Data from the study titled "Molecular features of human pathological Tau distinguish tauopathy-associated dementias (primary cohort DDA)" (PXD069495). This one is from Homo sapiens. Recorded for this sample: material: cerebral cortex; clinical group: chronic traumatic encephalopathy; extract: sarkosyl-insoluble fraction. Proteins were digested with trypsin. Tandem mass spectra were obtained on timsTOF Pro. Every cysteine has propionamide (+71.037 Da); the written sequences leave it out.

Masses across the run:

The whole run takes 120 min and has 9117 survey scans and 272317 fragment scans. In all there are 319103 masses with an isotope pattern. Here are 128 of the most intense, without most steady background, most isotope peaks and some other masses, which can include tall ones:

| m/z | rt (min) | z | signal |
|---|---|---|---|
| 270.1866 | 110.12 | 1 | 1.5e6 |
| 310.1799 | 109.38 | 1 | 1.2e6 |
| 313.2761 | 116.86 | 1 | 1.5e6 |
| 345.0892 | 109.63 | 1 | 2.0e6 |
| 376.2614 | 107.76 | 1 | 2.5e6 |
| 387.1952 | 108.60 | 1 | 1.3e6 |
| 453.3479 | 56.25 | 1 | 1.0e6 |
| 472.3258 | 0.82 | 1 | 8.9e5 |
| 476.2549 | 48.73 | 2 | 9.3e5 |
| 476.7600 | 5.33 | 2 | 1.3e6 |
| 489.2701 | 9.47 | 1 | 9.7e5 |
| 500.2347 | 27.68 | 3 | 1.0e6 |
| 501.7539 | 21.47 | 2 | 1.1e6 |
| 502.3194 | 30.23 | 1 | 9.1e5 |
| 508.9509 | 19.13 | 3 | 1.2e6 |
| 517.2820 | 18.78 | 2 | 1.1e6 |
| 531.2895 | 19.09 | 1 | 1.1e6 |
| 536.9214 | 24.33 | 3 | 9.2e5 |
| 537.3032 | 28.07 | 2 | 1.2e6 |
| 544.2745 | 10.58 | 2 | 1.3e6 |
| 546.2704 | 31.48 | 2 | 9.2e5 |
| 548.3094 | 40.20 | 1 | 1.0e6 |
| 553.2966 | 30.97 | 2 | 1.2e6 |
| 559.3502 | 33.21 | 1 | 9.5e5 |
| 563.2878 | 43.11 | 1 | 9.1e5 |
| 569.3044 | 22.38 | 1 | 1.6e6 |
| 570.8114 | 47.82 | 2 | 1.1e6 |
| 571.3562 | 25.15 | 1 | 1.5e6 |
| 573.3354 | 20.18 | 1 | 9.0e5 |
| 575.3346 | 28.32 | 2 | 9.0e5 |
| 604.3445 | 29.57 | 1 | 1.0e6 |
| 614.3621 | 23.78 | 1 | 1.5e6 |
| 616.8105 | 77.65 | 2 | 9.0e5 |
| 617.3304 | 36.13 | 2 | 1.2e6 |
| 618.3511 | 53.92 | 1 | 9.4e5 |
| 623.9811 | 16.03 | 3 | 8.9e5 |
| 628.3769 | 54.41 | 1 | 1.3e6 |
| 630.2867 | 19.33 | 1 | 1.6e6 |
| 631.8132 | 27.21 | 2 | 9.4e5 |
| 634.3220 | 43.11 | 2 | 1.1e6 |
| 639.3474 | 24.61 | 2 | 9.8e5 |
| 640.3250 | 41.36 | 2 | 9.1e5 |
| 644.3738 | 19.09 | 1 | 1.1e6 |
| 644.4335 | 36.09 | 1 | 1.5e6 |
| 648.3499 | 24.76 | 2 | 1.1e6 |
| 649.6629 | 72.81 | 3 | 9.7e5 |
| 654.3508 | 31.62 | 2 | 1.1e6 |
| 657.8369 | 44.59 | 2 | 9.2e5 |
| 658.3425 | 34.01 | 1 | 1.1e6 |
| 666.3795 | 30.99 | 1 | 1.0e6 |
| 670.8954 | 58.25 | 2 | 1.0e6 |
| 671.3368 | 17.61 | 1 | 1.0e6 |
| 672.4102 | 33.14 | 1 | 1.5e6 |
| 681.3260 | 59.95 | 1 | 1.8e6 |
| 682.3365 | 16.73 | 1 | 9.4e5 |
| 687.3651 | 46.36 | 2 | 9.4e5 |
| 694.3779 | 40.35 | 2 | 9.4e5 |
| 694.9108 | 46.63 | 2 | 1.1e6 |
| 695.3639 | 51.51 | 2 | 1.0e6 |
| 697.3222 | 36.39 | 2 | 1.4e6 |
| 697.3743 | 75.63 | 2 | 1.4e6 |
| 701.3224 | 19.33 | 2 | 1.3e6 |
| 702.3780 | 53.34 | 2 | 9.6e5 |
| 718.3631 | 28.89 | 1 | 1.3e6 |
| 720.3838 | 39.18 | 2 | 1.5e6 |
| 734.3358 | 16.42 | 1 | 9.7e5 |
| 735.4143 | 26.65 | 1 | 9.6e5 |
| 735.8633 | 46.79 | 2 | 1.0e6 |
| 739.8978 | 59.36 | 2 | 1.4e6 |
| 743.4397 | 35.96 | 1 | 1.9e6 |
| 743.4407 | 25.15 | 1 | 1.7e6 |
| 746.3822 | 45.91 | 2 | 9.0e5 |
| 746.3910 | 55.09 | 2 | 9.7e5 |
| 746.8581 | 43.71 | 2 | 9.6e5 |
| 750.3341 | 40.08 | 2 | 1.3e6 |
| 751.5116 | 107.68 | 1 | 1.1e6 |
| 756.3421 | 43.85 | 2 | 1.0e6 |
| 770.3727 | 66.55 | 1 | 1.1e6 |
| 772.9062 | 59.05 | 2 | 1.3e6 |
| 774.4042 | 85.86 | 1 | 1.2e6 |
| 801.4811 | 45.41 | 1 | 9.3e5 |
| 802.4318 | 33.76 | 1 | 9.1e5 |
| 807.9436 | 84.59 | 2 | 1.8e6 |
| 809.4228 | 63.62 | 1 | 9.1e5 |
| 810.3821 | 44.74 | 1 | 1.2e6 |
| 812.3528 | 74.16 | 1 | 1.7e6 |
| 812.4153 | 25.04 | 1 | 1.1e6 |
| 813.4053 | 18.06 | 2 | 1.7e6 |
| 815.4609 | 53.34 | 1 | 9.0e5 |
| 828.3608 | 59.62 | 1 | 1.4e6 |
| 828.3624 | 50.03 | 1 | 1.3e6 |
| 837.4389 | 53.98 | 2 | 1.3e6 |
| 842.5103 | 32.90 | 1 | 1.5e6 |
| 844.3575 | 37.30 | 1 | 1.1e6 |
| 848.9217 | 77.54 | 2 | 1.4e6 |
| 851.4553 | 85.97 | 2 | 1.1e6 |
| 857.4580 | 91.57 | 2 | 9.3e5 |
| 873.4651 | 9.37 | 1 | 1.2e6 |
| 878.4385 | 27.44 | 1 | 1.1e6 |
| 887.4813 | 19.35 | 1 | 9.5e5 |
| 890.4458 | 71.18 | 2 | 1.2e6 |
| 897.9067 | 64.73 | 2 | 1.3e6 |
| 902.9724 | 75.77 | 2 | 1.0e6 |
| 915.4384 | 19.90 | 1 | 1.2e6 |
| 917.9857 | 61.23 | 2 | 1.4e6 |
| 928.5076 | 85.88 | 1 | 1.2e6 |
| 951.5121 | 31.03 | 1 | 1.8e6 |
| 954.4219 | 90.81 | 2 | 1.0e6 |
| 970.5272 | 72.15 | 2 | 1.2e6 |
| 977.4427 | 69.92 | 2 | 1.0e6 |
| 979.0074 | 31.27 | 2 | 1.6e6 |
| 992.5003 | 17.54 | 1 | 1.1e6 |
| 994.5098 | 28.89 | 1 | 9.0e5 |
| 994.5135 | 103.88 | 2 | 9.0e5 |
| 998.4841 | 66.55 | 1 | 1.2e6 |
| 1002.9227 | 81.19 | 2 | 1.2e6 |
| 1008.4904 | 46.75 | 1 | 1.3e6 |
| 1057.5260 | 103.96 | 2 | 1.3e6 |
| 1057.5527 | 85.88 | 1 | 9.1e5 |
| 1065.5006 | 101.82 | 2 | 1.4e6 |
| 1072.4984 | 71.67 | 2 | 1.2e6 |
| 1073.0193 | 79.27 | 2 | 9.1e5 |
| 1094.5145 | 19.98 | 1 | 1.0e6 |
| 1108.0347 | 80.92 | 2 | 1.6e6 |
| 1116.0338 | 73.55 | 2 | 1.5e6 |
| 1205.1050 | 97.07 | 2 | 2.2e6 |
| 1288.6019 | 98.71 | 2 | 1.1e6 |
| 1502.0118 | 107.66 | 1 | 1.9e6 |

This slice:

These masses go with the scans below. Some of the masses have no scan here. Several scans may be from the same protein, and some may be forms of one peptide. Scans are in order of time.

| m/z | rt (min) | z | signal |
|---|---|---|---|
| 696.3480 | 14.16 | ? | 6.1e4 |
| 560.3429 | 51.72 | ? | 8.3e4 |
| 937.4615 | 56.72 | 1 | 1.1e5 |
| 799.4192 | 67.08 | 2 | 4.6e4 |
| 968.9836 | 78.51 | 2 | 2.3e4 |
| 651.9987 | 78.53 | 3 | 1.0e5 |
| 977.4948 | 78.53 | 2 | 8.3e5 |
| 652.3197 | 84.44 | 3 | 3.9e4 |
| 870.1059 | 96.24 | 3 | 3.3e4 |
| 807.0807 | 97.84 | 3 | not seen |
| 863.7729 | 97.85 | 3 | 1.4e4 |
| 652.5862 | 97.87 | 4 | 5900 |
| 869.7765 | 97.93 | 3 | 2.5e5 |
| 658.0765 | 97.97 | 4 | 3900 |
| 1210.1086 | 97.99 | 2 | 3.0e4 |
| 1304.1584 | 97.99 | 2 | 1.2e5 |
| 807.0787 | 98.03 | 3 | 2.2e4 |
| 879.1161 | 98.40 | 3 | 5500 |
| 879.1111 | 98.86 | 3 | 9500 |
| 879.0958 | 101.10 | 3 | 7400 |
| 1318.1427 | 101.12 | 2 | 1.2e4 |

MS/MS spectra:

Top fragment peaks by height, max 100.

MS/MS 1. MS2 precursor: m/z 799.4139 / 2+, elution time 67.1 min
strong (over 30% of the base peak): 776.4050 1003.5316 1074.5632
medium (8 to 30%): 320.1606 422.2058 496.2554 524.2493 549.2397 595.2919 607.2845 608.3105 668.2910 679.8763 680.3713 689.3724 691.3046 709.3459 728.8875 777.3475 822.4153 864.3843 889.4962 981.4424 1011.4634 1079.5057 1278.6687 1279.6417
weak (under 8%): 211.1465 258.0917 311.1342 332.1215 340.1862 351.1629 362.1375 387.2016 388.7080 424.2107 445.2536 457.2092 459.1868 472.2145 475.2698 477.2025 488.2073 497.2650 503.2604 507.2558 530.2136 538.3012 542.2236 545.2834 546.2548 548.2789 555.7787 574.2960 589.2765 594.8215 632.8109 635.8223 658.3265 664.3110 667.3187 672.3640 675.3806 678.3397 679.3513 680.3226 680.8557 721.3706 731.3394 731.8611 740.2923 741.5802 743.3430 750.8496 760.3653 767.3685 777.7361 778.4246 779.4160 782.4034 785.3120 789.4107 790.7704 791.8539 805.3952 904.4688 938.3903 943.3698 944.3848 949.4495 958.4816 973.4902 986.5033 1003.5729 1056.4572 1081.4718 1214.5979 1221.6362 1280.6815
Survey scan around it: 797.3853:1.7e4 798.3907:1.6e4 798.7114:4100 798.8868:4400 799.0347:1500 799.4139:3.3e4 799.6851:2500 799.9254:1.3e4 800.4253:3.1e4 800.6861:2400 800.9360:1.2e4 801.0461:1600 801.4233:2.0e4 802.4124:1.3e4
Explained peaks:
| m/z | ion |
|---|---|
| 320.1606 | b3 |
| 445.2536 | y7²⁺ |
| 496.2554 | a5 |
| 524.2493 | b5 |
| 548.2789 | y4-NH3 |
| 595.2919 | b6 |
| 679.3513 | y5 |
| 680.8557 | y12-NH3²⁺ |
| 689.3724 | y12²⁺ |
| 776.4050 | y6 |
| 805.3952 | b8-NH3 |
| 822.4153 | b8 |
| 889.4962 | y7 |
| 986.5033 | y8-NH3 |
| 1003.5316 | y8 |
| 1074.5632 | y9 |
| 1221.6362 | y10 |
| 1278.6687 | y11 |
Suggested sequence: GYVGFANLPNQVYR
ID confidence: very strong, 99%
From: Septin-7 (SEPTIN7, Q16181)

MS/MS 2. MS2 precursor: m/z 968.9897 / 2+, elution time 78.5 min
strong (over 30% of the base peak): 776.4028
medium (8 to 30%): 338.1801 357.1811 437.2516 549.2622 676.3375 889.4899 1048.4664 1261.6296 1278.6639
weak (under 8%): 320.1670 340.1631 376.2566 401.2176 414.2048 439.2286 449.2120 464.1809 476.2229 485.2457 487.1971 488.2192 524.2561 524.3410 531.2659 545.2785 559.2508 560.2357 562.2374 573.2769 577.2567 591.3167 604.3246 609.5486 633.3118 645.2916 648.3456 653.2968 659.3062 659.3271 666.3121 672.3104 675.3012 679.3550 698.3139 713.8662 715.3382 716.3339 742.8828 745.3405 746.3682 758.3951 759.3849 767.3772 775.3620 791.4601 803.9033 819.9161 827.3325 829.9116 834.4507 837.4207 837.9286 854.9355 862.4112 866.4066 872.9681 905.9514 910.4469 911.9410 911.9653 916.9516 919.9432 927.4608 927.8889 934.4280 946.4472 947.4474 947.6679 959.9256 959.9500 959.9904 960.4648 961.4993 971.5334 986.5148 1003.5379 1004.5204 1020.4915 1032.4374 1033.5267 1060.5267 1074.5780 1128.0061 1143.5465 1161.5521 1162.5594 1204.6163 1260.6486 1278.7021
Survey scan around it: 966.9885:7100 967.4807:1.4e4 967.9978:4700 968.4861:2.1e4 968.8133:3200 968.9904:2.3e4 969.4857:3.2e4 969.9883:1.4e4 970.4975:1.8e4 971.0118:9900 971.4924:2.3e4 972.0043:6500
Explained peaks: no ion series assigned
Suggested sequence: unidentified

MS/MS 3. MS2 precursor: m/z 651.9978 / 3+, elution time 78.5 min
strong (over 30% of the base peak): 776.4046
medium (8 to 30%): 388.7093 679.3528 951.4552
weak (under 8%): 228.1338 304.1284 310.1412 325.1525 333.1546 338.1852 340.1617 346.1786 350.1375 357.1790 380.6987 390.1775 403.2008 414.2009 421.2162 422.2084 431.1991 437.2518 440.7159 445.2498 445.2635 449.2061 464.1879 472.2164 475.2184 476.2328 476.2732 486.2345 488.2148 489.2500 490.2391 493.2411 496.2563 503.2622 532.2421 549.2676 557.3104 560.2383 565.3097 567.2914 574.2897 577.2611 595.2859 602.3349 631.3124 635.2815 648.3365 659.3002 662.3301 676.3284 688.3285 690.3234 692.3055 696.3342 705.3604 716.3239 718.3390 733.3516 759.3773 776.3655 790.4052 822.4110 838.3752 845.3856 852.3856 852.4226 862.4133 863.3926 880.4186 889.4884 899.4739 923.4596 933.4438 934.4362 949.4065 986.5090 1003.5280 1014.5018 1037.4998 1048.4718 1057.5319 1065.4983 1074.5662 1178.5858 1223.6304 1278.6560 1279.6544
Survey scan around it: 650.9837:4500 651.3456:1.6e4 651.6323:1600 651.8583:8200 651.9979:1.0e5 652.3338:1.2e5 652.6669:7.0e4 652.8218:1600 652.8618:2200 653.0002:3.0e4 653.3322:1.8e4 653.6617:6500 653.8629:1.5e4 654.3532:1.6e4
Against scan 1, this peptide measures about 356.16 Da heavier. Shared peaks include scan 1's y5, y6, y7, y7²⁺, y8, y9 and y11. Shifted by that mass: that scan's b3 to 676.3284 (b6 here), b5 to 880.4186 (b8 here), b6 to 951.4552 (b9 here), b8 to 1178.5858 (b11 here).
Explained peaks:
| m/z | ion |
|---|---|
| 228.1338 | b2 |
| 333.1546 | internal-FAN |
| 338.1852 | y2 |
| 340.1617 | internal-PNQ |
| 350.1375 | internal-EGY |
| 357.1790 | b3 |
| 388.7093 | y6²⁺ |
| 390.1775 | internal-GFAN |
| 414.2009 | b4 |
| 437.2518 | y3 |
| 445.2498 | y7²⁺ |
| 449.2061 | internal-EGYV |
| 549.2676 | a5 |
| 560.2383 | b5-NH3 |
| 565.3097 | y4 |
| 577.2611 | b5 |
| 631.3124 | y11-NH3²⁺ |
| 648.3365 | a6 |
| 659.3002 | b6-NH3 |
| 662.3301 | y5-NH3 |
| 676.3284 | b6 |
| 679.3528 | y5 |
| 705.3604 | a7 |
| 716.3239 | b7-NH3 |
| 733.3516 | b7 |
| 759.3773 | y6-NH3 |
| 776.4046 | y6 |
| 852.4226 | a8 |
| 862.4133 | b8-H2O |
| 863.3926 | b8-NH3 |
| 880.4186 | b8 |
| 889.4884 | y7 |
| 923.4596 | a9 |
| 933.4438 | b9-H2O |
| 934.4362 | b9-NH3 |
| 951.4552 | b9 |
| 986.5090 | y8-NH3 |
| 1003.5280 | y8 |
| 1037.4998 | a10 |
| 1048.4718 | b10-NH3 |
| 1057.5319 | y9-NH3 |
| 1065.4983 | b10 |
| 1074.5662 | y9 |
| 1178.5858 | b11 |
| 1278.6560 | y11 |
Suggested sequence: NLEGYVGFANLPNQVYR
ID confidence: very strong, 99%
From: Septin-7 (SEPTIN7, Q16181)

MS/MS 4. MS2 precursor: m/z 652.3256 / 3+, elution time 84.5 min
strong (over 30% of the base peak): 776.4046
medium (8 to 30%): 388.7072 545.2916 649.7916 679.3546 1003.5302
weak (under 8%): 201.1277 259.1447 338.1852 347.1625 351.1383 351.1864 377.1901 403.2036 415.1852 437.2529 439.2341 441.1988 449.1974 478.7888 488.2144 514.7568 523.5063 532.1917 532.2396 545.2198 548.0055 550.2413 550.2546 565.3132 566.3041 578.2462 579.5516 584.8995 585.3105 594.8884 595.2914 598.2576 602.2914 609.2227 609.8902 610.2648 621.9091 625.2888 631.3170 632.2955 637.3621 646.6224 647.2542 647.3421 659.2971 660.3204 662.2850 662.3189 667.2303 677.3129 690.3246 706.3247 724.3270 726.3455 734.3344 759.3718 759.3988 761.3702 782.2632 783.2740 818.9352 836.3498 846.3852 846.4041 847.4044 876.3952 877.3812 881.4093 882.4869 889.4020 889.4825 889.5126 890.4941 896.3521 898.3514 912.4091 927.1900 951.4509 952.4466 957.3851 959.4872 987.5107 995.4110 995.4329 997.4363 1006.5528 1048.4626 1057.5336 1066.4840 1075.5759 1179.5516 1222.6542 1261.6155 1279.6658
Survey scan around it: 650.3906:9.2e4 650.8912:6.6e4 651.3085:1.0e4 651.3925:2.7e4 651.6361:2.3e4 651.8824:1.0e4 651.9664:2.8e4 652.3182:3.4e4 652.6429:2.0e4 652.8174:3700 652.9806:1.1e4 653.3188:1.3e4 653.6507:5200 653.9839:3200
Relative to scan 3, this peptide measures about 0.98 Da heavier. Recurring here: that scan's y2, y3, y4, y5, y6, y6²⁺, y7 and y8. Shifted by that mass: that scan's b4 to 415.1852, b5 to 578.2462, b6 to 677.3129, b7 to 734.3344, b8 to 881.4093.
Explained peaks:
| m/z | ion |
|---|---|
| 338.1852 | y2 |
| 388.7072 | y6²⁺ |
| 415.1852 | b4 |
| 437.2529 | y3 |
| 439.2341 | internal-NLPN |
| 550.2546 | a5 |
| 565.3132 | y4 |
| 578.2462 | b5 |
| 602.2914 | internal-PNQVY |
| 631.3170 | y11-NH3²⁺ |
| 659.2971 | b6-H2O |
| 662.3189 | y5-NH3 |
| 677.3129 | b6 |
| 679.3546 | y5 |
| 734.3344 | b7 |
| 759.3718 | y6-NH3 |
| 776.4046 | y6 |
| 881.4093 | b8 |
| 889.4825 | y7 |
| 952.4466 | b9 |
| 1003.5302 | y8 |
| 1048.4626 | b10-H2O |
| 1057.5336 | y9-NH3 |
| 1066.4840 | b10 |
| 1179.5516 | b11 |
| 1261.6155 | y11-NH3 |
Suggested sequence: N[+0.9840]LEGYVGFANLPNQVYR
ID confidence: very strong, 98%
From: Septin-7 (SEPTIN7, Q16181)

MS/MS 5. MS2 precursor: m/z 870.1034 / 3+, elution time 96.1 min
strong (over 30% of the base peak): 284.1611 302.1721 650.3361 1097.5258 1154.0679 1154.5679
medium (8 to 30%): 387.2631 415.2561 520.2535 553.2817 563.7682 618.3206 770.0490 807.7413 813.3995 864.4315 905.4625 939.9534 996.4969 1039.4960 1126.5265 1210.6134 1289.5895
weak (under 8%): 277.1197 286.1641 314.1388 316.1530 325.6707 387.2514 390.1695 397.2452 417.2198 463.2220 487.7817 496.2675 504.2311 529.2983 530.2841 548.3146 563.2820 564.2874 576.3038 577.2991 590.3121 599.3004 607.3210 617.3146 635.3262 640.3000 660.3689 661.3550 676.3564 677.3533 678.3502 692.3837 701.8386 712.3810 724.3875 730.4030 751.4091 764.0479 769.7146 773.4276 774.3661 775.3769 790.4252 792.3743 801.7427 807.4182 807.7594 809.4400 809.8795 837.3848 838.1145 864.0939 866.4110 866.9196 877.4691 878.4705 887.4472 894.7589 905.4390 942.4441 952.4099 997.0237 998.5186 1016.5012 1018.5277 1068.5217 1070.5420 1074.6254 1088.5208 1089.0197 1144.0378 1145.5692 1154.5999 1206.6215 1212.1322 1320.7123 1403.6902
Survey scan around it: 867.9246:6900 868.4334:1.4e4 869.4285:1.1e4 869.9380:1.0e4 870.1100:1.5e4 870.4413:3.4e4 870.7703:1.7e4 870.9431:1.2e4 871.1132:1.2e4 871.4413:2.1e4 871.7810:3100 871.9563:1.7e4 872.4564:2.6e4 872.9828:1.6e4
Explained peaks:
| m/z | ion |
|---|---|
| 284.1611 | b3-H2O |
| 302.1721 | b3 |
| 316.1530 | internal-IN[+0.9840]S |
| 325.6707 | y6²⁺ |
| 387.2631 | a4 |
| 397.2452 | b4-H2O |
| 415.2561 | b4 |
| 463.2220 | internal-N[+0.9840]SLF |
| 496.2675 | y4 |
| 520.2535 | y9²⁺ |
| 530.2841 | b5 |
| 553.2817 | y5 |
| 563.7682 | y10²⁺ |
| 599.3004 | b6-H2O |
| 617.3146 | b6 |
| 650.3361 | y6 |
| 701.8386 | y12²⁺ |
| 712.3810 | b7-H2O |
| 730.4030 | b7 |
| 769.7146 | y20³⁺ |
| 770.0490 | y20³⁺ 13C |
| 809.8795 | y14²⁺ |
| 813.3995 | y7 |
| 864.0939 | precursor-H2O³⁺ |
| 864.4315 | precursor-NH3³⁺ |
| 866.4110 | y15²⁺ |
| 866.9196 | y15²⁺ 13C |
| 877.4691 | b8 |
| 878.4705 | b8 13C |
| 939.9534 | y16²⁺ |
| 942.4441 | y8 |
| 996.4969 | y17²⁺ |
| 1039.4960 | y9 |
| 1088.5208 | y19-H2O²⁺ |
| 1089.0197 | y19-NH3²⁺ |
| 1097.5258 | y19²⁺ |
| 1126.5265 | y10 |
| 1145.5692 | y20-NH3²⁺ |
| 1154.0679 | y20²⁺ |
| 1154.5679 | y20²⁺ 13C |
| 1206.6215 | b11 |
| 1210.6134 | y21²⁺ |
| 1289.5895 | y11 |
Suggested sequence: STLIN[+0.9840]SLFLTDLYSPEYPGPSHR
ID confidence: very strong, 98%
From: Septin-7 (SEPTIN7, Q16181)

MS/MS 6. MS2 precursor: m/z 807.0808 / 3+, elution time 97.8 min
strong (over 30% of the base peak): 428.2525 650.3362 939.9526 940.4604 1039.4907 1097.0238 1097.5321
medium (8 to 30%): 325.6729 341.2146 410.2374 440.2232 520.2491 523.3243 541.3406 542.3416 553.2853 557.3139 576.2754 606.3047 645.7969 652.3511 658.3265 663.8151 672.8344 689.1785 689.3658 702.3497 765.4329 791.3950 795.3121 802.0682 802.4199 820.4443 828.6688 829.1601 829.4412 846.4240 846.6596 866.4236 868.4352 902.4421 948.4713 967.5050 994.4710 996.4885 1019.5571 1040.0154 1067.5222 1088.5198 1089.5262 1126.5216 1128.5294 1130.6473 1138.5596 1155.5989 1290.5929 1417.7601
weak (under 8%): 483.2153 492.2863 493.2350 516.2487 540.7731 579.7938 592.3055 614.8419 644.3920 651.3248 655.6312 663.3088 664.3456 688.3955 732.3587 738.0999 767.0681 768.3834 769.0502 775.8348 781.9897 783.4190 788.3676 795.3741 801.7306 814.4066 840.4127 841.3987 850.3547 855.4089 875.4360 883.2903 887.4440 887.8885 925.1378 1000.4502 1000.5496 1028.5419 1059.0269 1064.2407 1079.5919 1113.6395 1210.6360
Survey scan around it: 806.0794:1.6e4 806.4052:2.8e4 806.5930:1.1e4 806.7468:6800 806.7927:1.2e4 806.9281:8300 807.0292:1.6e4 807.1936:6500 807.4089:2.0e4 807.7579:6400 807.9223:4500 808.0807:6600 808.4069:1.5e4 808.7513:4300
Against scan 5, the neutral mass is about 189.07 Da lighter. The peaks in common include scan 5's y6, y6²⁺, y9, y9²⁺, y10, y15²⁺, y16²⁺ and y17²⁺. Moved by the same mass: that scan's b5 to 341.2146 (b3 here), b6 to 428.2525 (b4 here), b7 to 541.3406 (b5 here), b8 to 688.3955 (b6 here).
Explained peaks:
| m/z | ion |
|---|---|
| 325.6729 | y6²⁺ |
| 341.2146 | b3 |
| 410.2374 | b4-H2O |
| 428.2525 | b4 |
| 520.2491 | y9²⁺ |
| 523.3243 | b5-H2O |
| 541.3406 | b5 |
| 553.2853 | y5 |
| 650.3362 | y6 |
| 688.3955 | b6 |
| 795.3741 | y7-H2O |
| 866.4236 | y15²⁺ |
| 939.9526 | y16²⁺ |
| 940.4604 | y16²⁺ 13C |
| 996.4885 | y17²⁺ |
| 1000.5496 | b9-NH3 |
| 1039.4907 | y9 |
| 1040.0154 | y18²⁺ |
| 1088.5198 | y19-NH3²⁺ |
| 1097.0238 | y19²⁺ |
| 1097.5321 | y19²⁺ 13C |
| 1113.6395 | b10-NH3 |
| 1126.5216 | y10 |
| 1130.6473 | b10 |
Suggested sequence: LINSLFLTDLYSPEYPGPSHR
ID confidence: very strong, 99%
From: Septin-7 (SEPTIN7, Q16181)

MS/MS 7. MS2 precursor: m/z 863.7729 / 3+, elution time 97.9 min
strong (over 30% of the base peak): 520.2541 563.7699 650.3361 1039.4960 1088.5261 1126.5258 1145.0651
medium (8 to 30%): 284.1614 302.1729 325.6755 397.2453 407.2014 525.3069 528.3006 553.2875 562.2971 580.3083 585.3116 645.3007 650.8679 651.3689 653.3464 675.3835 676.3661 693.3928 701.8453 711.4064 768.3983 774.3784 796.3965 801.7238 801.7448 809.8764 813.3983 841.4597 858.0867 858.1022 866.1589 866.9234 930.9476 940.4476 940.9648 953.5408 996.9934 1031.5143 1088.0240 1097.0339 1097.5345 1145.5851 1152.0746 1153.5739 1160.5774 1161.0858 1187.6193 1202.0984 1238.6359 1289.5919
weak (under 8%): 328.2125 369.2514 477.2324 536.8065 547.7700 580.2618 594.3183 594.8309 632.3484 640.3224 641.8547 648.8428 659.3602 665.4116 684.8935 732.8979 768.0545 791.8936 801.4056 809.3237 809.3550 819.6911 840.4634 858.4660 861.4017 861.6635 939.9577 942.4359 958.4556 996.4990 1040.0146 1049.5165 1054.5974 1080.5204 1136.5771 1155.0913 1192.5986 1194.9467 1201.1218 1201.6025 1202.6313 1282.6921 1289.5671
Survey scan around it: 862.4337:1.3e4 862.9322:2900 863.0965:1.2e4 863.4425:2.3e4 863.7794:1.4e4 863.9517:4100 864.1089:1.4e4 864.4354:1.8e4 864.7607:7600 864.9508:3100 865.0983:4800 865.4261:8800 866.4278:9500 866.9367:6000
Explained peaks:
| m/z | ion |
|---|---|
| 284.1614 | b3 |
| 325.6755 | y6²⁺ |
| 369.2514 | a4 |
| 397.2453 | b4 |
| 407.2014 | y7²⁺ |
| 477.2324 | internal-FLTD |
| 520.2541 | y9²⁺ |
| 553.2875 | y5 |
| 563.7699 | y10²⁺ |
| 580.3083 | b6-H2O |
| 645.3007 | y11²⁺ |
| 650.3361 | y6 |
| 693.3928 | b7-H2O |
| 701.8453 | y12²⁺ |
| 711.4064 | b7 |
| 809.8764 | y14²⁺ |
| 813.3983 | y7 |
| 840.4634 | b8-H2O |
| 841.4597 | b8-NH3 |
| 858.1022 | precursor-NH3³⁺ |
| 858.4660 | b8 |
| 930.9476 | y16-H2O²⁺ |
| 939.9577 | y16²⁺ |
| 942.4359 | y8 |
| 953.5408 | b9-H2O |
| 996.4990 | y17²⁺ |
| 996.9934 | y17²⁺ 13C |
| 1031.5143 | y18-NH3²⁺ |
| 1039.4960 | y9 |
| 1040.0146 | y18²⁺ |
| 1054.5974 | b10-H2O |
| 1088.0240 | y19-H2O²⁺ |
| 1088.5261 | y19-NH3²⁺ |
| 1097.0339 | y19²⁺ |
| 1097.5345 | y19²⁺ 13C |
| 1126.5258 | y10 |
| 1145.0651 | y20-NH3²⁺ |
| 1153.5739 | y20²⁺ |
| 1187.6193 | b11 |
| 1201.1218 | y21-H2O²⁺ |
| 1201.6025 | y21-NH3²⁺ |
| 1202.0984 | y21-NH3²⁺ 13C |
| 1282.6921 | b12-H2O |
| 1289.5919 | y11 |
Suggested sequence: ST[-18.0106]LINSLFLTDLYSPEYPGPSHR
ID confidence: weak, 45%
Runners-up: S[-18.0106]TLINSLFLTDLYSPEYPGPSHR (very weak, 35%)
From: Septin-7 (SEPTIN7, Q16181), if the peptide is right

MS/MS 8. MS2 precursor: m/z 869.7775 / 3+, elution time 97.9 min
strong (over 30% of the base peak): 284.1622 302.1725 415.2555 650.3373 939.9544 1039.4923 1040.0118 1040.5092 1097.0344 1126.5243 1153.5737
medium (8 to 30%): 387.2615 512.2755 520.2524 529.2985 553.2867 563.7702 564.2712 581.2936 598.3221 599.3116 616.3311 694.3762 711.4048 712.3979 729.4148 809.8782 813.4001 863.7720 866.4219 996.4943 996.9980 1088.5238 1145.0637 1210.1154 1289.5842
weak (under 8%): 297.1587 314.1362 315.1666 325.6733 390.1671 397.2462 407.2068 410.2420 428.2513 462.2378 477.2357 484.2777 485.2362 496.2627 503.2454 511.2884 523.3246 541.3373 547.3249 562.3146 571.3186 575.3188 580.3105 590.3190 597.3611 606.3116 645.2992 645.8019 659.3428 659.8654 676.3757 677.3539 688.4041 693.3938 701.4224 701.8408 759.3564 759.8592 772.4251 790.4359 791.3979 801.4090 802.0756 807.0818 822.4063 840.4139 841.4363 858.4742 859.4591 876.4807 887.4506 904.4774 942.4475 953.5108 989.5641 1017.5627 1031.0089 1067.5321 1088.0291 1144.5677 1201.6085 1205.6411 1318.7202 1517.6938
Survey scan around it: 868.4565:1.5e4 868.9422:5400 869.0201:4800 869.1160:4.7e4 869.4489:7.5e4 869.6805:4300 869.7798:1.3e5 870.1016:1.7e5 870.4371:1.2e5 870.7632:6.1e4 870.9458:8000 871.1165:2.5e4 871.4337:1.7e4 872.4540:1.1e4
Against scan 5, the neutral mass is about 0.98 Da lighter. Recurring here: scan 5's y10, y10²⁺, y11, y12²⁺, y14²⁺, y15²⁺, y16²⁺ and y17²⁺. Shifted by that mass: scan 5's b5 to 529.2985, b6 to 616.3311, b7 to 729.4148, b8 to 876.4807, b11 to 1205.6411.
Explained peaks:
| m/z | ion |
|---|---|
| 284.1622 | b3-H2O |
| 302.1725 | b3 |
| 314.1362 | internal-SPE |
| 315.1666 | internal-INS |
| 325.6733 | y6²⁺ |
| 387.2615 | a4 |
| 390.1671 | internal-PEY |
| 397.2462 | b4-H2O |
| 407.2068 | y7²⁺ |
| 415.2555 | b4 |
| 428.2513 | internal-LINS |
| 462.2378 | internal-NSLF |
| 477.2357 | internal-FLTD |
| 496.2627 | y4 |
| 511.2884 | b5-H2O |
| 512.2755 | b5-NH3 |
| 520.2524 | y9²⁺ |
| 529.2985 | b5 |
| 553.2867 | y5 |
| 563.7702 | y10²⁺ |
| 564.2712 | y10²⁺ 13C |
| 598.3221 | b6-H2O |
| 599.3116 | b6-NH3 |
| 616.3311 | b6 |
| 645.2992 | y11²⁺ |
| 645.8019 | y11²⁺ 13C |
| 650.3373 | y6 |
| 701.4224 | a7 |
| 701.8408 | y12²⁺ |
| 711.4048 | b7-H2O |
| 712.3979 | b7-NH3 |
| 729.4148 | b7 |
| 759.3564 | y13²⁺ |
| 759.8592 | y13²⁺ 13C |
| 807.0818 | y21³⁺ |
| 809.8782 | y14²⁺ |
| 813.4001 | y7 |
| 858.4742 | b8-H2O |
| 859.4591 | b8-NH3 |
| 863.7720 | precursor-H2O³⁺ |
| 866.4219 | y15²⁺ |
| 876.4807 | b8 |
| 939.9544 | y16²⁺ |
| 942.4475 | y8 |
| 989.5641 | b9 |
| 996.4943 | y17²⁺ |
| 996.9980 | y17²⁺ 13C |
| 1031.0089 | y18-H2O²⁺ |
| 1039.4923 | y9 |
| 1040.0118 | y18²⁺ |
| 1040.5092 | y18²⁺ 13C |
| 1088.0291 | y19-H2O²⁺ |
| 1088.5238 | y19-NH3²⁺ |
| 1097.0344 | y19²⁺ |
| 1126.5243 | y10 |
| 1144.5677 | y20-H2O²⁺ |
| 1145.0637 | y20-NH3²⁺ |
| 1153.5737 | y20²⁺ |
| 1201.6085 | y21-NH3²⁺ |
| 1205.6411 | b11 |
| 1210.1154 | y21²⁺ |
| 1289.5842 | y11 |
| 1318.7202 | b12 |
| 1517.6938 | y13 |
Suggested sequence: STLINSLFLTDLYSPEYPGPSHR
ID confidence: very strong, 99%
From: Septin-7 (SEPTIN7, Q16181)

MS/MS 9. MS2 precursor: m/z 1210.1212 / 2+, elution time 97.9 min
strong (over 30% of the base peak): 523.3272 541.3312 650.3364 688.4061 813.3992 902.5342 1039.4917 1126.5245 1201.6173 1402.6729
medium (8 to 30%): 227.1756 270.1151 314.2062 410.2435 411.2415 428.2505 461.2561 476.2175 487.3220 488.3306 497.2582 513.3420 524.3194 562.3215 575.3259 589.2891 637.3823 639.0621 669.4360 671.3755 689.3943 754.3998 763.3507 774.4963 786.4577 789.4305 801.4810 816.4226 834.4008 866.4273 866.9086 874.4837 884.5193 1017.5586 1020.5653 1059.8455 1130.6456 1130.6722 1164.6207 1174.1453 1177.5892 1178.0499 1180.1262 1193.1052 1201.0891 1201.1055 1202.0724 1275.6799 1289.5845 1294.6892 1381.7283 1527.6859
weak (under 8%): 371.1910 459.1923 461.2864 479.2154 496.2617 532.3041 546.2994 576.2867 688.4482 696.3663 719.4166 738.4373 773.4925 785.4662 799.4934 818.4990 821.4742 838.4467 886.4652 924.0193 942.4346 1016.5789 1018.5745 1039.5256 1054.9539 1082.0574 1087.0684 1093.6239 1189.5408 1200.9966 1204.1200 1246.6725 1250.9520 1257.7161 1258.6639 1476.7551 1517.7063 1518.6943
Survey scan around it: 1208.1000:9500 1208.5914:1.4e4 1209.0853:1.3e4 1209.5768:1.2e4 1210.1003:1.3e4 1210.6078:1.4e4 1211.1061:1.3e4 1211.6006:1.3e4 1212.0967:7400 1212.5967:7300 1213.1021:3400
The same neutral mass as scan 6, in a different charge state and at about the same time. Recurring here: scan 6's b4, b5, b6, b10, y6, y9, y10 and y15²⁺.
Explained peaks:
| m/z | ion |
|---|---|
| 227.1756 | b2 |
| 410.2435 | b4-H2O |
| 428.2505 | b4 |
| 479.2154 | internal-DLYS |
| 496.2617 | y4 |
| 513.3420 | a5 |
| 523.3272 | b5-H2O |
| 541.3312 | b5 |
| 650.3364 | y6 |
| 671.3755 | b6-NH3 |
| 688.4061 | b6 |
| 773.4925 | a7 |
| 801.4810 | b7 |
| 813.3992 | y7 |
| 866.4273 | y15²⁺ |
| 884.5193 | b8-H2O |
| 902.5342 | b8 |
| 942.4346 | y8 |
| 1017.5586 | b9 |
| 1039.4917 | y9 |
| 1126.5245 | y10 |
| 1130.6456 | b10 |
| 1201.1055 | precursor-H2O²⁺ |
| 1201.6173 | precursor-NH3²⁺ |
| 1275.6799 | b11-H2O |
| 1289.5845 | y11 |
| 1402.6729 | y12 |
| 1517.7063 | y13 |
Suggested sequence: LINSLFLTDLYSPEYPGPSHR
ID confidence: very strong, 99%
From: Septin-7 (SEPTIN7, Q16181)

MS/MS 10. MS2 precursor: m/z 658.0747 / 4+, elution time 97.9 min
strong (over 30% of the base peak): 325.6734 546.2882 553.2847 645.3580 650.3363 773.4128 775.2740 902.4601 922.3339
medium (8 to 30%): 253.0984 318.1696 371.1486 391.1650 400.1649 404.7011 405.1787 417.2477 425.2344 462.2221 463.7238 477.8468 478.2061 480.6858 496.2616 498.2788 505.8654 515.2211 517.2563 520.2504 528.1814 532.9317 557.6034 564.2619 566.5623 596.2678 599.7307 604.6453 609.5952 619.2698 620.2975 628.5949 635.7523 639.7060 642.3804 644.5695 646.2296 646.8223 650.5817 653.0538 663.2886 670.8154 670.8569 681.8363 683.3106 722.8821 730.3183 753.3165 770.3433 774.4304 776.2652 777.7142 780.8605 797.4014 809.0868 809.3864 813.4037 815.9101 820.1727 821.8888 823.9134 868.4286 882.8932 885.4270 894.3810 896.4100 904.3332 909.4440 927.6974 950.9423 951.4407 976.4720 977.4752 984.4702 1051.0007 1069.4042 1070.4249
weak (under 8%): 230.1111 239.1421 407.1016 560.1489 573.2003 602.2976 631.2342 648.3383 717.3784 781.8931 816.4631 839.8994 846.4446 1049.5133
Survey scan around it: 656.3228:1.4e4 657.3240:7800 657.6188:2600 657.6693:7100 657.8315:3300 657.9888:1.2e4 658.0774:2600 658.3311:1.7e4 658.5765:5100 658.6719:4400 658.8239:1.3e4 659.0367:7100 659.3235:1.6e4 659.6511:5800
Explained peaks:
| m/z | ion |
|---|---|
| 325.6734 | y6²⁺ |
| 496.2616 | y4 |
| 520.2504 | y9²⁺ |
| 553.2847 | y5 |
| 650.3363 | y6 |
| 770.3433 | y13²⁺ |
| 813.4037 | y7 |
| 950.9423 | y16²⁺ |
| 951.4407 | y16²⁺ 13C |
| 1051.0007 | y18²⁺ |
Suggested sequence: STLINSLFLTDLYSPEYPGPSHR and a sodium ion in place of a proton (+21.982 Da), position not fixed by the fragments
ID confidence: weak, 40%
From: Septin-7 (SEPTIN7, Q16181), if the peptide is right

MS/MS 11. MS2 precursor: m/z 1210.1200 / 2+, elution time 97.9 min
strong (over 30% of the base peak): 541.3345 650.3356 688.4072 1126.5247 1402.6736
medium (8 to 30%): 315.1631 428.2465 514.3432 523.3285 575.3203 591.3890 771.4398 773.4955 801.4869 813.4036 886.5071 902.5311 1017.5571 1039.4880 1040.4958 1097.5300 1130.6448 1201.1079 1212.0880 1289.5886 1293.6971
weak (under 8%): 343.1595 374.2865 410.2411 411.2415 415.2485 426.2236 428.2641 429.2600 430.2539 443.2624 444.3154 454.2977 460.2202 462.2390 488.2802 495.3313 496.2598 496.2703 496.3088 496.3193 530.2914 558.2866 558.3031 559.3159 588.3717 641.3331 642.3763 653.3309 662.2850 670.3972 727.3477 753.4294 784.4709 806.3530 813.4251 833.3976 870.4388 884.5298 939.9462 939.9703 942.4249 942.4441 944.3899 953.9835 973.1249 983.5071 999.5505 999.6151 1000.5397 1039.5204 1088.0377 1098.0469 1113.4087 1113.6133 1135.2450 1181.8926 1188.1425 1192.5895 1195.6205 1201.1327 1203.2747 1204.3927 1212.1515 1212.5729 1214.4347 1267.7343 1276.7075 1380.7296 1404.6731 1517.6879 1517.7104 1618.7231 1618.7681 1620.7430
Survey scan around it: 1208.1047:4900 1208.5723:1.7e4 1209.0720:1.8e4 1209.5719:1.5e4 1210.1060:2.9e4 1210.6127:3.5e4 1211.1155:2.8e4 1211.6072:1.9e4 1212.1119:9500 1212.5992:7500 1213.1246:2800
The same precursor as scan 9 and at about the same time. Shared peaks include that scan's y6, y7, y8, y9, y10, y11, y12 and y13.
Explained peaks:
| m/z | ion |
|---|---|
| 315.1631 | internal-INS |
| 410.2411 | b4-H2O |
| 428.2465 | b4 |
| 496.2598 | y4 |
| 523.3285 | b5-H2O |
| 541.3345 | b5 |
| 650.3356 | y6 |
| 670.3972 | b6-H2O |
| 688.4072 | b6 |
| 773.4955 | a7 |
| 784.4709 | b7-NH3 |
| 801.4869 | b7 |
| 813.4036 | y7 |
| 884.5298 | b8-H2O |
| 902.5311 | b8 |
| 939.9462 | y16²⁺ |
| 942.4441 | y8 |
| 999.5505 | b9-H2O |
| 1000.5397 | b9-NH3 |
| 1017.5571 | b9 |
| 1039.4880 | y9 |
| 1040.4958 | y9 13C |
| 1088.0377 | y19-H2O²⁺ |
| 1113.6133 | b10-NH3 |
| 1126.5247 | y10 |
| 1130.6448 | b10 |
| 1201.1079 | precursor-H2O²⁺ |
| 1276.7075 | b11-NH3 |
| 1289.5886 | y11 |
| 1293.6971 | b11 |
| 1380.7296 | b12 |
| 1402.6736 | y12 |
| 1517.7104 | y13 |
| 1618.7681 | y14 |
Suggested sequence: LINSLFLTDLYSPEYPGPSHR
ID confidence: very strong, 99%
From: Septin-7 (SEPTIN7, Q16181)

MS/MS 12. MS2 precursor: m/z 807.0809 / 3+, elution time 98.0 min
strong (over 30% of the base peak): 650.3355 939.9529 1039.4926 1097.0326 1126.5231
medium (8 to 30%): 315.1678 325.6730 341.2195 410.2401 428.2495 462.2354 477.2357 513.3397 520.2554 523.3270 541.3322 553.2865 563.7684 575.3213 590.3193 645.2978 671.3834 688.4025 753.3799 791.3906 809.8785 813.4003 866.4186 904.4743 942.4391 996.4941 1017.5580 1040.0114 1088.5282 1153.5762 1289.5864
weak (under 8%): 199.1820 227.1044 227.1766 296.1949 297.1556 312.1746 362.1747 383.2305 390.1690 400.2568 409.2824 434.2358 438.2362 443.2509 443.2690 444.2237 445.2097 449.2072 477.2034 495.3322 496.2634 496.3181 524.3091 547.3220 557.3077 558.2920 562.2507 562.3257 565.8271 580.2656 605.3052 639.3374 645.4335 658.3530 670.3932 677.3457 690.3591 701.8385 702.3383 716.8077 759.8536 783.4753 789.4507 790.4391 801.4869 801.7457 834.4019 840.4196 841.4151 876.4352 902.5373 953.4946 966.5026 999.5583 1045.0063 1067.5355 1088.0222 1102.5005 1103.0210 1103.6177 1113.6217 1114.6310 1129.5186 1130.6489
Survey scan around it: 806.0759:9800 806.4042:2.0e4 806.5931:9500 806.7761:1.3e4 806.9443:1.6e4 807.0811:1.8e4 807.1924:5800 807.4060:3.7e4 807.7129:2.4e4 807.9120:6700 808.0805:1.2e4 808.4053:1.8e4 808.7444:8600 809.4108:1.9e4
Same precursor as scan 6 and at about the same time. Shared peaks include scan 6's y9, y9²⁺, y10, y15²⁺, y16²⁺, y17²⁺, y18²⁺ and y19²⁺.
Explained peaks:
| m/z | ion |
|---|---|
| 199.1820 | a2 |
| 227.1044 | internal-PE |
| 227.1766 | b2 |
| 297.1556 | internal-INS-H2O |
| 312.1746 | y2 |
| 315.1678 | internal-INS |
| 325.6730 | y6²⁺ |
| 341.2195 | b3 |
| 400.2568 | a4 |
| 410.2401 | b4-H2O |
| 428.2495 | b4 |
| 443.2509 | internal-LTDL |
| 462.2354 | internal-NSLF |
| 477.2357 | internal-FLTD |
| 496.2634 | y4 |
| 513.3397 | a5 |
| 520.2554 | y9²⁺ |
| 523.3270 | b5-H2O |
| 524.3091 | b5-NH3 |
| 541.3322 | b5 |
| 553.2865 | y5 |
| 563.7684 | y10²⁺ |
| 645.2978 | y11²⁺ |
| 650.3355 | y6 |
| 670.3932 | b6-H2O |
| 671.3834 | b6-NH3 |
| 688.4025 | b6 |
| 701.8385 | y12²⁺ |
| 702.3383 | y12²⁺ 13C |
| 783.4753 | b7-H2O |
| 801.4869 | b7 |
| 809.8785 | y14²⁺ |
| 813.4003 | y7 |
| 866.4186 | y15²⁺ |
| 902.5373 | b8 |
| 939.9529 | y16²⁺ |
| 942.4391 | y8 |
| 996.4941 | y17²⁺ |
| 999.5583 | b9-H2O |
| 1017.5580 | b9 |
| 1039.4926 | y9 |
| 1040.0114 | y18²⁺ |
| 1088.0222 | y19-H2O²⁺ |
| 1088.5282 | y19-NH3²⁺ |
| 1097.0326 | y19²⁺ |
| 1113.6217 | b10-NH3 |
| 1114.6310 | b10-NH3 13C |
| 1126.5231 | y10 |
| 1130.6489 | b10 |
| 1153.5762 | y20²⁺ |
| 1289.5864 | y11 |
Suggested sequence: LINSLFLTDLYSPEYPGPSHR
ID confidence: very strong, 99%
From: Septin-7 (SEPTIN7, Q16181)

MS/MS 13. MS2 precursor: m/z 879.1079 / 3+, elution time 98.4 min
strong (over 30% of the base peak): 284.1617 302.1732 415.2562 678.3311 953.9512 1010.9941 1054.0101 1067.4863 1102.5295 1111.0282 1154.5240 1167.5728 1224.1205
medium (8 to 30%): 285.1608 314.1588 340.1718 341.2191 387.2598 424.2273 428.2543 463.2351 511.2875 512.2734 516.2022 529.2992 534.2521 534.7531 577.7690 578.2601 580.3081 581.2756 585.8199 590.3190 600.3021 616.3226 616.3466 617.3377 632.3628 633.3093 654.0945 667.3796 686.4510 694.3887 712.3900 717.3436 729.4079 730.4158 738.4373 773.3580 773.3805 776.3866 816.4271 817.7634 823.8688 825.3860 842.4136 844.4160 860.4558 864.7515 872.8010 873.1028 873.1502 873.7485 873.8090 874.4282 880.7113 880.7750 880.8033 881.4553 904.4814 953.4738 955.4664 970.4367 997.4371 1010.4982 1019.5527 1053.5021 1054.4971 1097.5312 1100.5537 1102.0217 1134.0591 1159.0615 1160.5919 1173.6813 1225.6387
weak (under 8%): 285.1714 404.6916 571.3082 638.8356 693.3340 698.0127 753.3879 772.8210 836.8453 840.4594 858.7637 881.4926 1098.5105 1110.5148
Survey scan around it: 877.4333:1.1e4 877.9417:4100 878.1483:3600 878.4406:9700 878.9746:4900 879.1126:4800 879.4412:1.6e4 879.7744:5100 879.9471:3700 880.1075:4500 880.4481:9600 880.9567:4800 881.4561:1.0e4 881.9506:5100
Relative to scan 8, this peptide measures about 27.99 Da heavier. The peaks in common include scan 8's b3, b4, b5, b6 and b7. Moved by the same mass, divided by the ion's charge: that scan's y5 to 581.2756, y6 to 678.3311, y8 to 970.4367, y9 to 1067.4863, y9²⁺ to 534.2521.
Explained peaks:
| m/z | ion |
|---|---|
| 284.1617 | b3-H2O |
| 302.1732 | b3 |
| 341.2191 | internal-LIN |
| 387.2598 | a4 |
| 415.2562 | b4 |
| 511.2875 | b5-H2O |
| 512.2734 | b5-NH3 |
| 529.2992 | b5 |
| 534.2521 | y9²⁺ |
| 534.7531 | y9²⁺ 13C |
| 577.7690 | y10²⁺ |
| 581.2756 | y5 |
| 616.3226 | b6 |
| 678.3311 | y6 |
| 712.3900 | b7-NH3 |
| 729.4079 | b7 |
| 773.3580 | y13²⁺ |
| 823.8688 | y14²⁺ |
| 873.1028 | precursor-H2O³⁺ |
| 953.9512 | y16²⁺ |
| 970.4367 | y8 |
| 1010.4982 | y17²⁺ |
| 1010.9941 | y17²⁺ 13C |
| 1054.0101 | y18²⁺ |
| 1067.4863 | y9 |
| 1102.0217 | y19-H2O²⁺ |
| 1102.5295 | y19-NH3²⁺ |
| 1111.0282 | y19²⁺ |
| 1154.5240 | y10 |
| 1159.0615 | y20-NH3²⁺ |
| 1167.5728 | y20²⁺ |
| 1224.1205 | y21²⁺ |
Suggested sequence: STLINSLFLTDLYSPEYPGPS[+27.9949]HR
ID confidence: moderate, 70%
From: Septin-7 (SEPTIN7, Q16181), if the peptide is right

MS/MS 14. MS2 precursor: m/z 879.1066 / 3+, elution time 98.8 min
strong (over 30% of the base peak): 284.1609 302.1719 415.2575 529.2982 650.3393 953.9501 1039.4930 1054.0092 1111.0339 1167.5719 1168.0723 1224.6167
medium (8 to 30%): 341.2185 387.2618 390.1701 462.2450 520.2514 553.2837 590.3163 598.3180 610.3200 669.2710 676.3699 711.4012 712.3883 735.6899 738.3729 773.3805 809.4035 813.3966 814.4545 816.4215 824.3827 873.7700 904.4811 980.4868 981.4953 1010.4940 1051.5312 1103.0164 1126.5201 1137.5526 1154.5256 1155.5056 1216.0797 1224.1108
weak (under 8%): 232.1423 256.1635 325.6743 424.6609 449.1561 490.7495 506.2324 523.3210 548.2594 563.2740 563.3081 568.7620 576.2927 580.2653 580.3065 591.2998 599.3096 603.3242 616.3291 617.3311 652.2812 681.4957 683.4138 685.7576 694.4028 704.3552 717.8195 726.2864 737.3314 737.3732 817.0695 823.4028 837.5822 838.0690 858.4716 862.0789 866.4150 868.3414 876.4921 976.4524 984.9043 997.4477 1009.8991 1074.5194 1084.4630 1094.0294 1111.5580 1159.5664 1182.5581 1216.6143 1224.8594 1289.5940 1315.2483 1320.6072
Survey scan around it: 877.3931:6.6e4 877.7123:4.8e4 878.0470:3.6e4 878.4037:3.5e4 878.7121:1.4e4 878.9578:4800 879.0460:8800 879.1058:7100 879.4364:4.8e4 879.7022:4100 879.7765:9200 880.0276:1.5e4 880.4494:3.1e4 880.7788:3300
Compared with scan 8, this peptide measures about 27.99 Da heavier. Shared peaks include scan 8's y5, y6, y6²⁺, y7, y9, y9²⁺, y10 and y11. Shifted by that mass, divided by the ion's charge: scan 8's y16²⁺ to 953.9501, y17²⁺ to 1010.4940, y18²⁺ to 1054.0092, y19²⁺ to 1111.0339, y20²⁺ to 1167.5719.
Explained peaks:
| m/z | ion |
|---|---|
| 284.1609 | b3-H2O |
| 302.1719 | b3 |
| 325.6743 | y6²⁺ |
| 341.2185 | internal-LIN |
| 387.2618 | a4 |
| 415.2575 | b4 |
| 520.2514 | y9²⁺ |
| 529.2982 | b5 |
| 553.2837 | y5 |
| 598.3180 | b6-H2O |
| 599.3096 | b6-NH3 |
| 616.3291 | b6 |
| 650.3393 | y6 |
| 711.4012 | b7-H2O |
| 712.3883 | b7-NH3 |
| 813.3966 | y7 |
| 858.4716 | b8-H2O |
| 876.4921 | b8 |
| 953.9501 | y16²⁺ |
| 1010.4940 | y17²⁺ |
| 1039.4930 | y9 |
| 1054.0092 | y18²⁺ |
| 1111.0339 | y19²⁺ |
| 1126.5201 | y10 |
| 1167.5719 | y20²⁺ |
| 1168.0723 | y20²⁺ 13C |
| 1216.6143 | b11-NH3 |
| 1224.1108 | y21²⁺ |
| 1224.6167 | y21²⁺ 13C |
| 1289.5940 | y11 |
Suggested sequence: STLINSLFLT[+27.9949]DLYSPEYPGPSHR
ID confidence: weak, 55%
Runners-up: STLINSLFLTDLYS[+27.9949]PEYPGPSHR (very weak, 25%)
From: Septin-7 (SEPTIN7, Q16181)

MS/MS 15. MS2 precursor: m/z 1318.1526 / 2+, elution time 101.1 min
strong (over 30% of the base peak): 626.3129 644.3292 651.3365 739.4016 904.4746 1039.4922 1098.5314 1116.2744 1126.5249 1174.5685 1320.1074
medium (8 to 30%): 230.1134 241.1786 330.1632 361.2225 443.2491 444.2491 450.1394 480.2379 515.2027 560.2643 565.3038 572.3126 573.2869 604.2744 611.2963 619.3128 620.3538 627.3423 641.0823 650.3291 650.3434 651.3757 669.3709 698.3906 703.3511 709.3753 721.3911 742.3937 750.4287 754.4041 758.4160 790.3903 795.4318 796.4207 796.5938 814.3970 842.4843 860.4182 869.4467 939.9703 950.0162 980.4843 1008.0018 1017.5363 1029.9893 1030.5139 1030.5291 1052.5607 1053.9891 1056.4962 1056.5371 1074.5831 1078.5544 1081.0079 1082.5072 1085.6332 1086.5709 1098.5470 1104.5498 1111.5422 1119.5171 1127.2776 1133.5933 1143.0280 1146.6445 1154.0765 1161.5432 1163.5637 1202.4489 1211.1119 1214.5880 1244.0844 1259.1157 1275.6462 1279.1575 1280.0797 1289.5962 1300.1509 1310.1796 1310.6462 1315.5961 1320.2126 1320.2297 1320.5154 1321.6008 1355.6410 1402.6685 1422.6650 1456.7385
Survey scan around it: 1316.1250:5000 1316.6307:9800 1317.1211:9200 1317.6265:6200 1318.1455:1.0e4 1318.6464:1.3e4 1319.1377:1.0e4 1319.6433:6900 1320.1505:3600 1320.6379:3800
Explained peaks:
| m/z | ion |
|---|---|
| 330.1632 | b3 |
| 443.2491 | b4 |
| 626.3129 | b6-H2O |
| 644.3292 | b6 |
| 650.3434 | y6 |
| 739.4016 | b7-H2O |
| 904.4746 | b8 |
| 939.9703 | y16²⁺ |
| 1039.4922 | y9 |
| 1126.5249 | y10 |
| 1289.5962 | y11 |
| 1402.6685 | y12 |
Suggested sequence: [+27.9949]-STLINSLFLTDLYSPEYPGPSHR
ID confidence: very weak, 35%
From: Septin-7 (SEPTIN7, Q16181), if the peptide is right

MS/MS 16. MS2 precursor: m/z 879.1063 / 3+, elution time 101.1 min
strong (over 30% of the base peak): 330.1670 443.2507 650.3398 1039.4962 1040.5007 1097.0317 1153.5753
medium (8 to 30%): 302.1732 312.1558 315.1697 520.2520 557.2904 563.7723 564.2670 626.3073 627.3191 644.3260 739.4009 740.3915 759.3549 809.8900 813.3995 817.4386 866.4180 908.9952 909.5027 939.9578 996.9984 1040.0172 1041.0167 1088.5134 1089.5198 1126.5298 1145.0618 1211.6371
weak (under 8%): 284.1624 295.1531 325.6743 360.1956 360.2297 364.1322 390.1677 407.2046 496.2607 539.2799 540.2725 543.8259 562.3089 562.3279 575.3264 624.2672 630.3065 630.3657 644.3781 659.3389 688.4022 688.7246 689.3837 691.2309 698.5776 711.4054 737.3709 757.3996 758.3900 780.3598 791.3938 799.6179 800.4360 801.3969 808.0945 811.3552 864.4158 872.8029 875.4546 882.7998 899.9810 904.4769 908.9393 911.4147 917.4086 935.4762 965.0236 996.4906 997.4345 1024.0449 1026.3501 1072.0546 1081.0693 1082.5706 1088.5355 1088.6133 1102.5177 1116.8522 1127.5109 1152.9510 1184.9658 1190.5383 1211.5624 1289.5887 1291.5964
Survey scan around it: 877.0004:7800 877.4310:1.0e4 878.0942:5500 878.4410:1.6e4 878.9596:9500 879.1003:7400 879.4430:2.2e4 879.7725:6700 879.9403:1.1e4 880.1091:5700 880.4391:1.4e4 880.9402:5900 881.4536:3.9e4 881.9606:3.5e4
Against scan 8, the neutral mass is about 27.99 Da heavier. Shared peaks include scan 8's y13²⁺, y14²⁺, y15²⁺, y16²⁺, y17²⁺, y18²⁺, y19²⁺ and y20²⁺. Shifted by that mass: scan 8's b3 to 330.1670, b4 to 443.2507, b5 to 557.2904, b6 to 644.3260, b7 to 757.3996.
Explained peaks:
| m/z | ion |
|---|---|
| 295.1531 | y2-NH3 |
| 302.1732 | a3 |
| 312.1558 | b3-H2O |
| 325.6743 | y6²⁺ |
| 330.1670 | b3 |
| 390.1677 | internal-PEY |
| 407.2046 | y7²⁺ |
| 443.2507 | b4 |
| 496.2607 | y4 |
| 520.2520 | y9²⁺ |
| 539.2799 | b5-H2O |
| 540.2725 | b5-NH3 |
| 557.2904 | b5 |
| 563.7723 | y10²⁺ |
| 626.3073 | b6-H2O |
| 644.3260 | b6 |
| 650.3398 | y6 |
| 739.4009 | b7-H2O |
| 740.3915 | b7-NH3 |
| 757.3996 | b7 |
| 759.3549 | y13²⁺ |
| 809.8900 | y14²⁺ |
| 813.3995 | y7 |
| 866.4180 | y15²⁺ |
| 904.4769 | b8 |
| 939.9578 | y16²⁺ |
| 996.4906 | y17²⁺ |
| 1039.4962 | y9 |
| 1040.0172 | y18²⁺ |
| 1088.5134 | y19-NH3²⁺ |
| 1097.0317 | y19²⁺ |
| 1126.5298 | y10 |
| 1145.0618 | y20-NH3²⁺ |
| 1153.5753 | y20²⁺ |
| 1289.5887 | y11 |
Suggested sequence: [+27.9949]-STLINSLFLTDLYSPEYPGPSHR
ID confidence: moderate, 80%
Runners-up: S[+27.9949]TLINSLFLTDLYSPEYPGPSHR (very weak, 5%)
From: Septin-7 (SEPTIN7, Q16181)

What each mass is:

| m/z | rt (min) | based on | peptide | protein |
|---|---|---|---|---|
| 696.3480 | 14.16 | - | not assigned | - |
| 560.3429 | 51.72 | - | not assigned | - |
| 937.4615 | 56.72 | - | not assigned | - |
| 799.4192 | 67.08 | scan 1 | GYVGFANLPNQVYR | SEPTIN7 |
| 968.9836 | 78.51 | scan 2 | not assigned | - |
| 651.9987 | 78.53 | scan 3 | NLEGYVGFANLPNQVYR | SEPTIN7 |
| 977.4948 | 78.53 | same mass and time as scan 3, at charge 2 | NLEGYVGFANLPNQVYR | SEPTIN7 |
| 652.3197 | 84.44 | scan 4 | N[+0.9840]LEGYVGFANLPNQVYR | SEPTIN7 |
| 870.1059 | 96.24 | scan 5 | STLIN[+0.9840]SLFLTDLYSPEYPGPSHR | SEPTIN7 |
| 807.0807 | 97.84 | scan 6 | LINSLFLTDLYSPEYPGPSHR | SEPTIN7 |
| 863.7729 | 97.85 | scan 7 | ST[-18.0106]LINSLFLTDLYSPEYPGPSHR (only a guess) | SEPTIN7, if the peptide is right |
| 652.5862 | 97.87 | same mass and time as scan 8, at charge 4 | STLINSLFLTDLYSPEYPGPSHR | SEPTIN7 |
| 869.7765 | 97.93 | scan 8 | STLINSLFLTDLYSPEYPGPSHR | SEPTIN7 |
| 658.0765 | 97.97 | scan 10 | STLINSLFLTDLYSPEYPGPSHR + a sodium ion in place of a proton (+21.982 Da) (site open) (only a guess) | SEPTIN7, if the peptide is right |
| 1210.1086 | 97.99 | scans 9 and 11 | LINSLFLTDLYSPEYPGPSHR | SEPTIN7 |
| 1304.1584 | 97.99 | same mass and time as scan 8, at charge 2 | STLINSLFLTDLYSPEYPGPSHR | SEPTIN7 |
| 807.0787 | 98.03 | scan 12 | LINSLFLTDLYSPEYPGPSHR | SEPTIN7 |
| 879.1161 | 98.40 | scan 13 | STLINSLFLTDLYSPEYPGPS[+27.9949]HR (uncertain) | SEPTIN7, if the peptide is right |
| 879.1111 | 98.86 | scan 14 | STLINSLFLT[+27.9949]DLYSPEYPGPSHR (site uncertain) | SEPTIN7 |
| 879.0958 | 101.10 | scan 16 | [+27.9949]-STLINSLFLTDLYSPEYPGPSHR (site uncertain) | SEPTIN7 |
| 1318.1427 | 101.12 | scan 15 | [+27.9949]-STLINSLFLTDLYSPEYPGPSHR (only a guess) | SEPTIN7, if the peptide is right |

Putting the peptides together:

- Scans 1, 3, 4, 5, 6, 8, 9, 11, 12, 14 and 16: 4 peptides of Septin-7 (SEPTIN7, Q16181). These scans cover residues 26-42 and 64-86 of its 437 residues. Scans 7, 10, 13 and 15 may belong here too.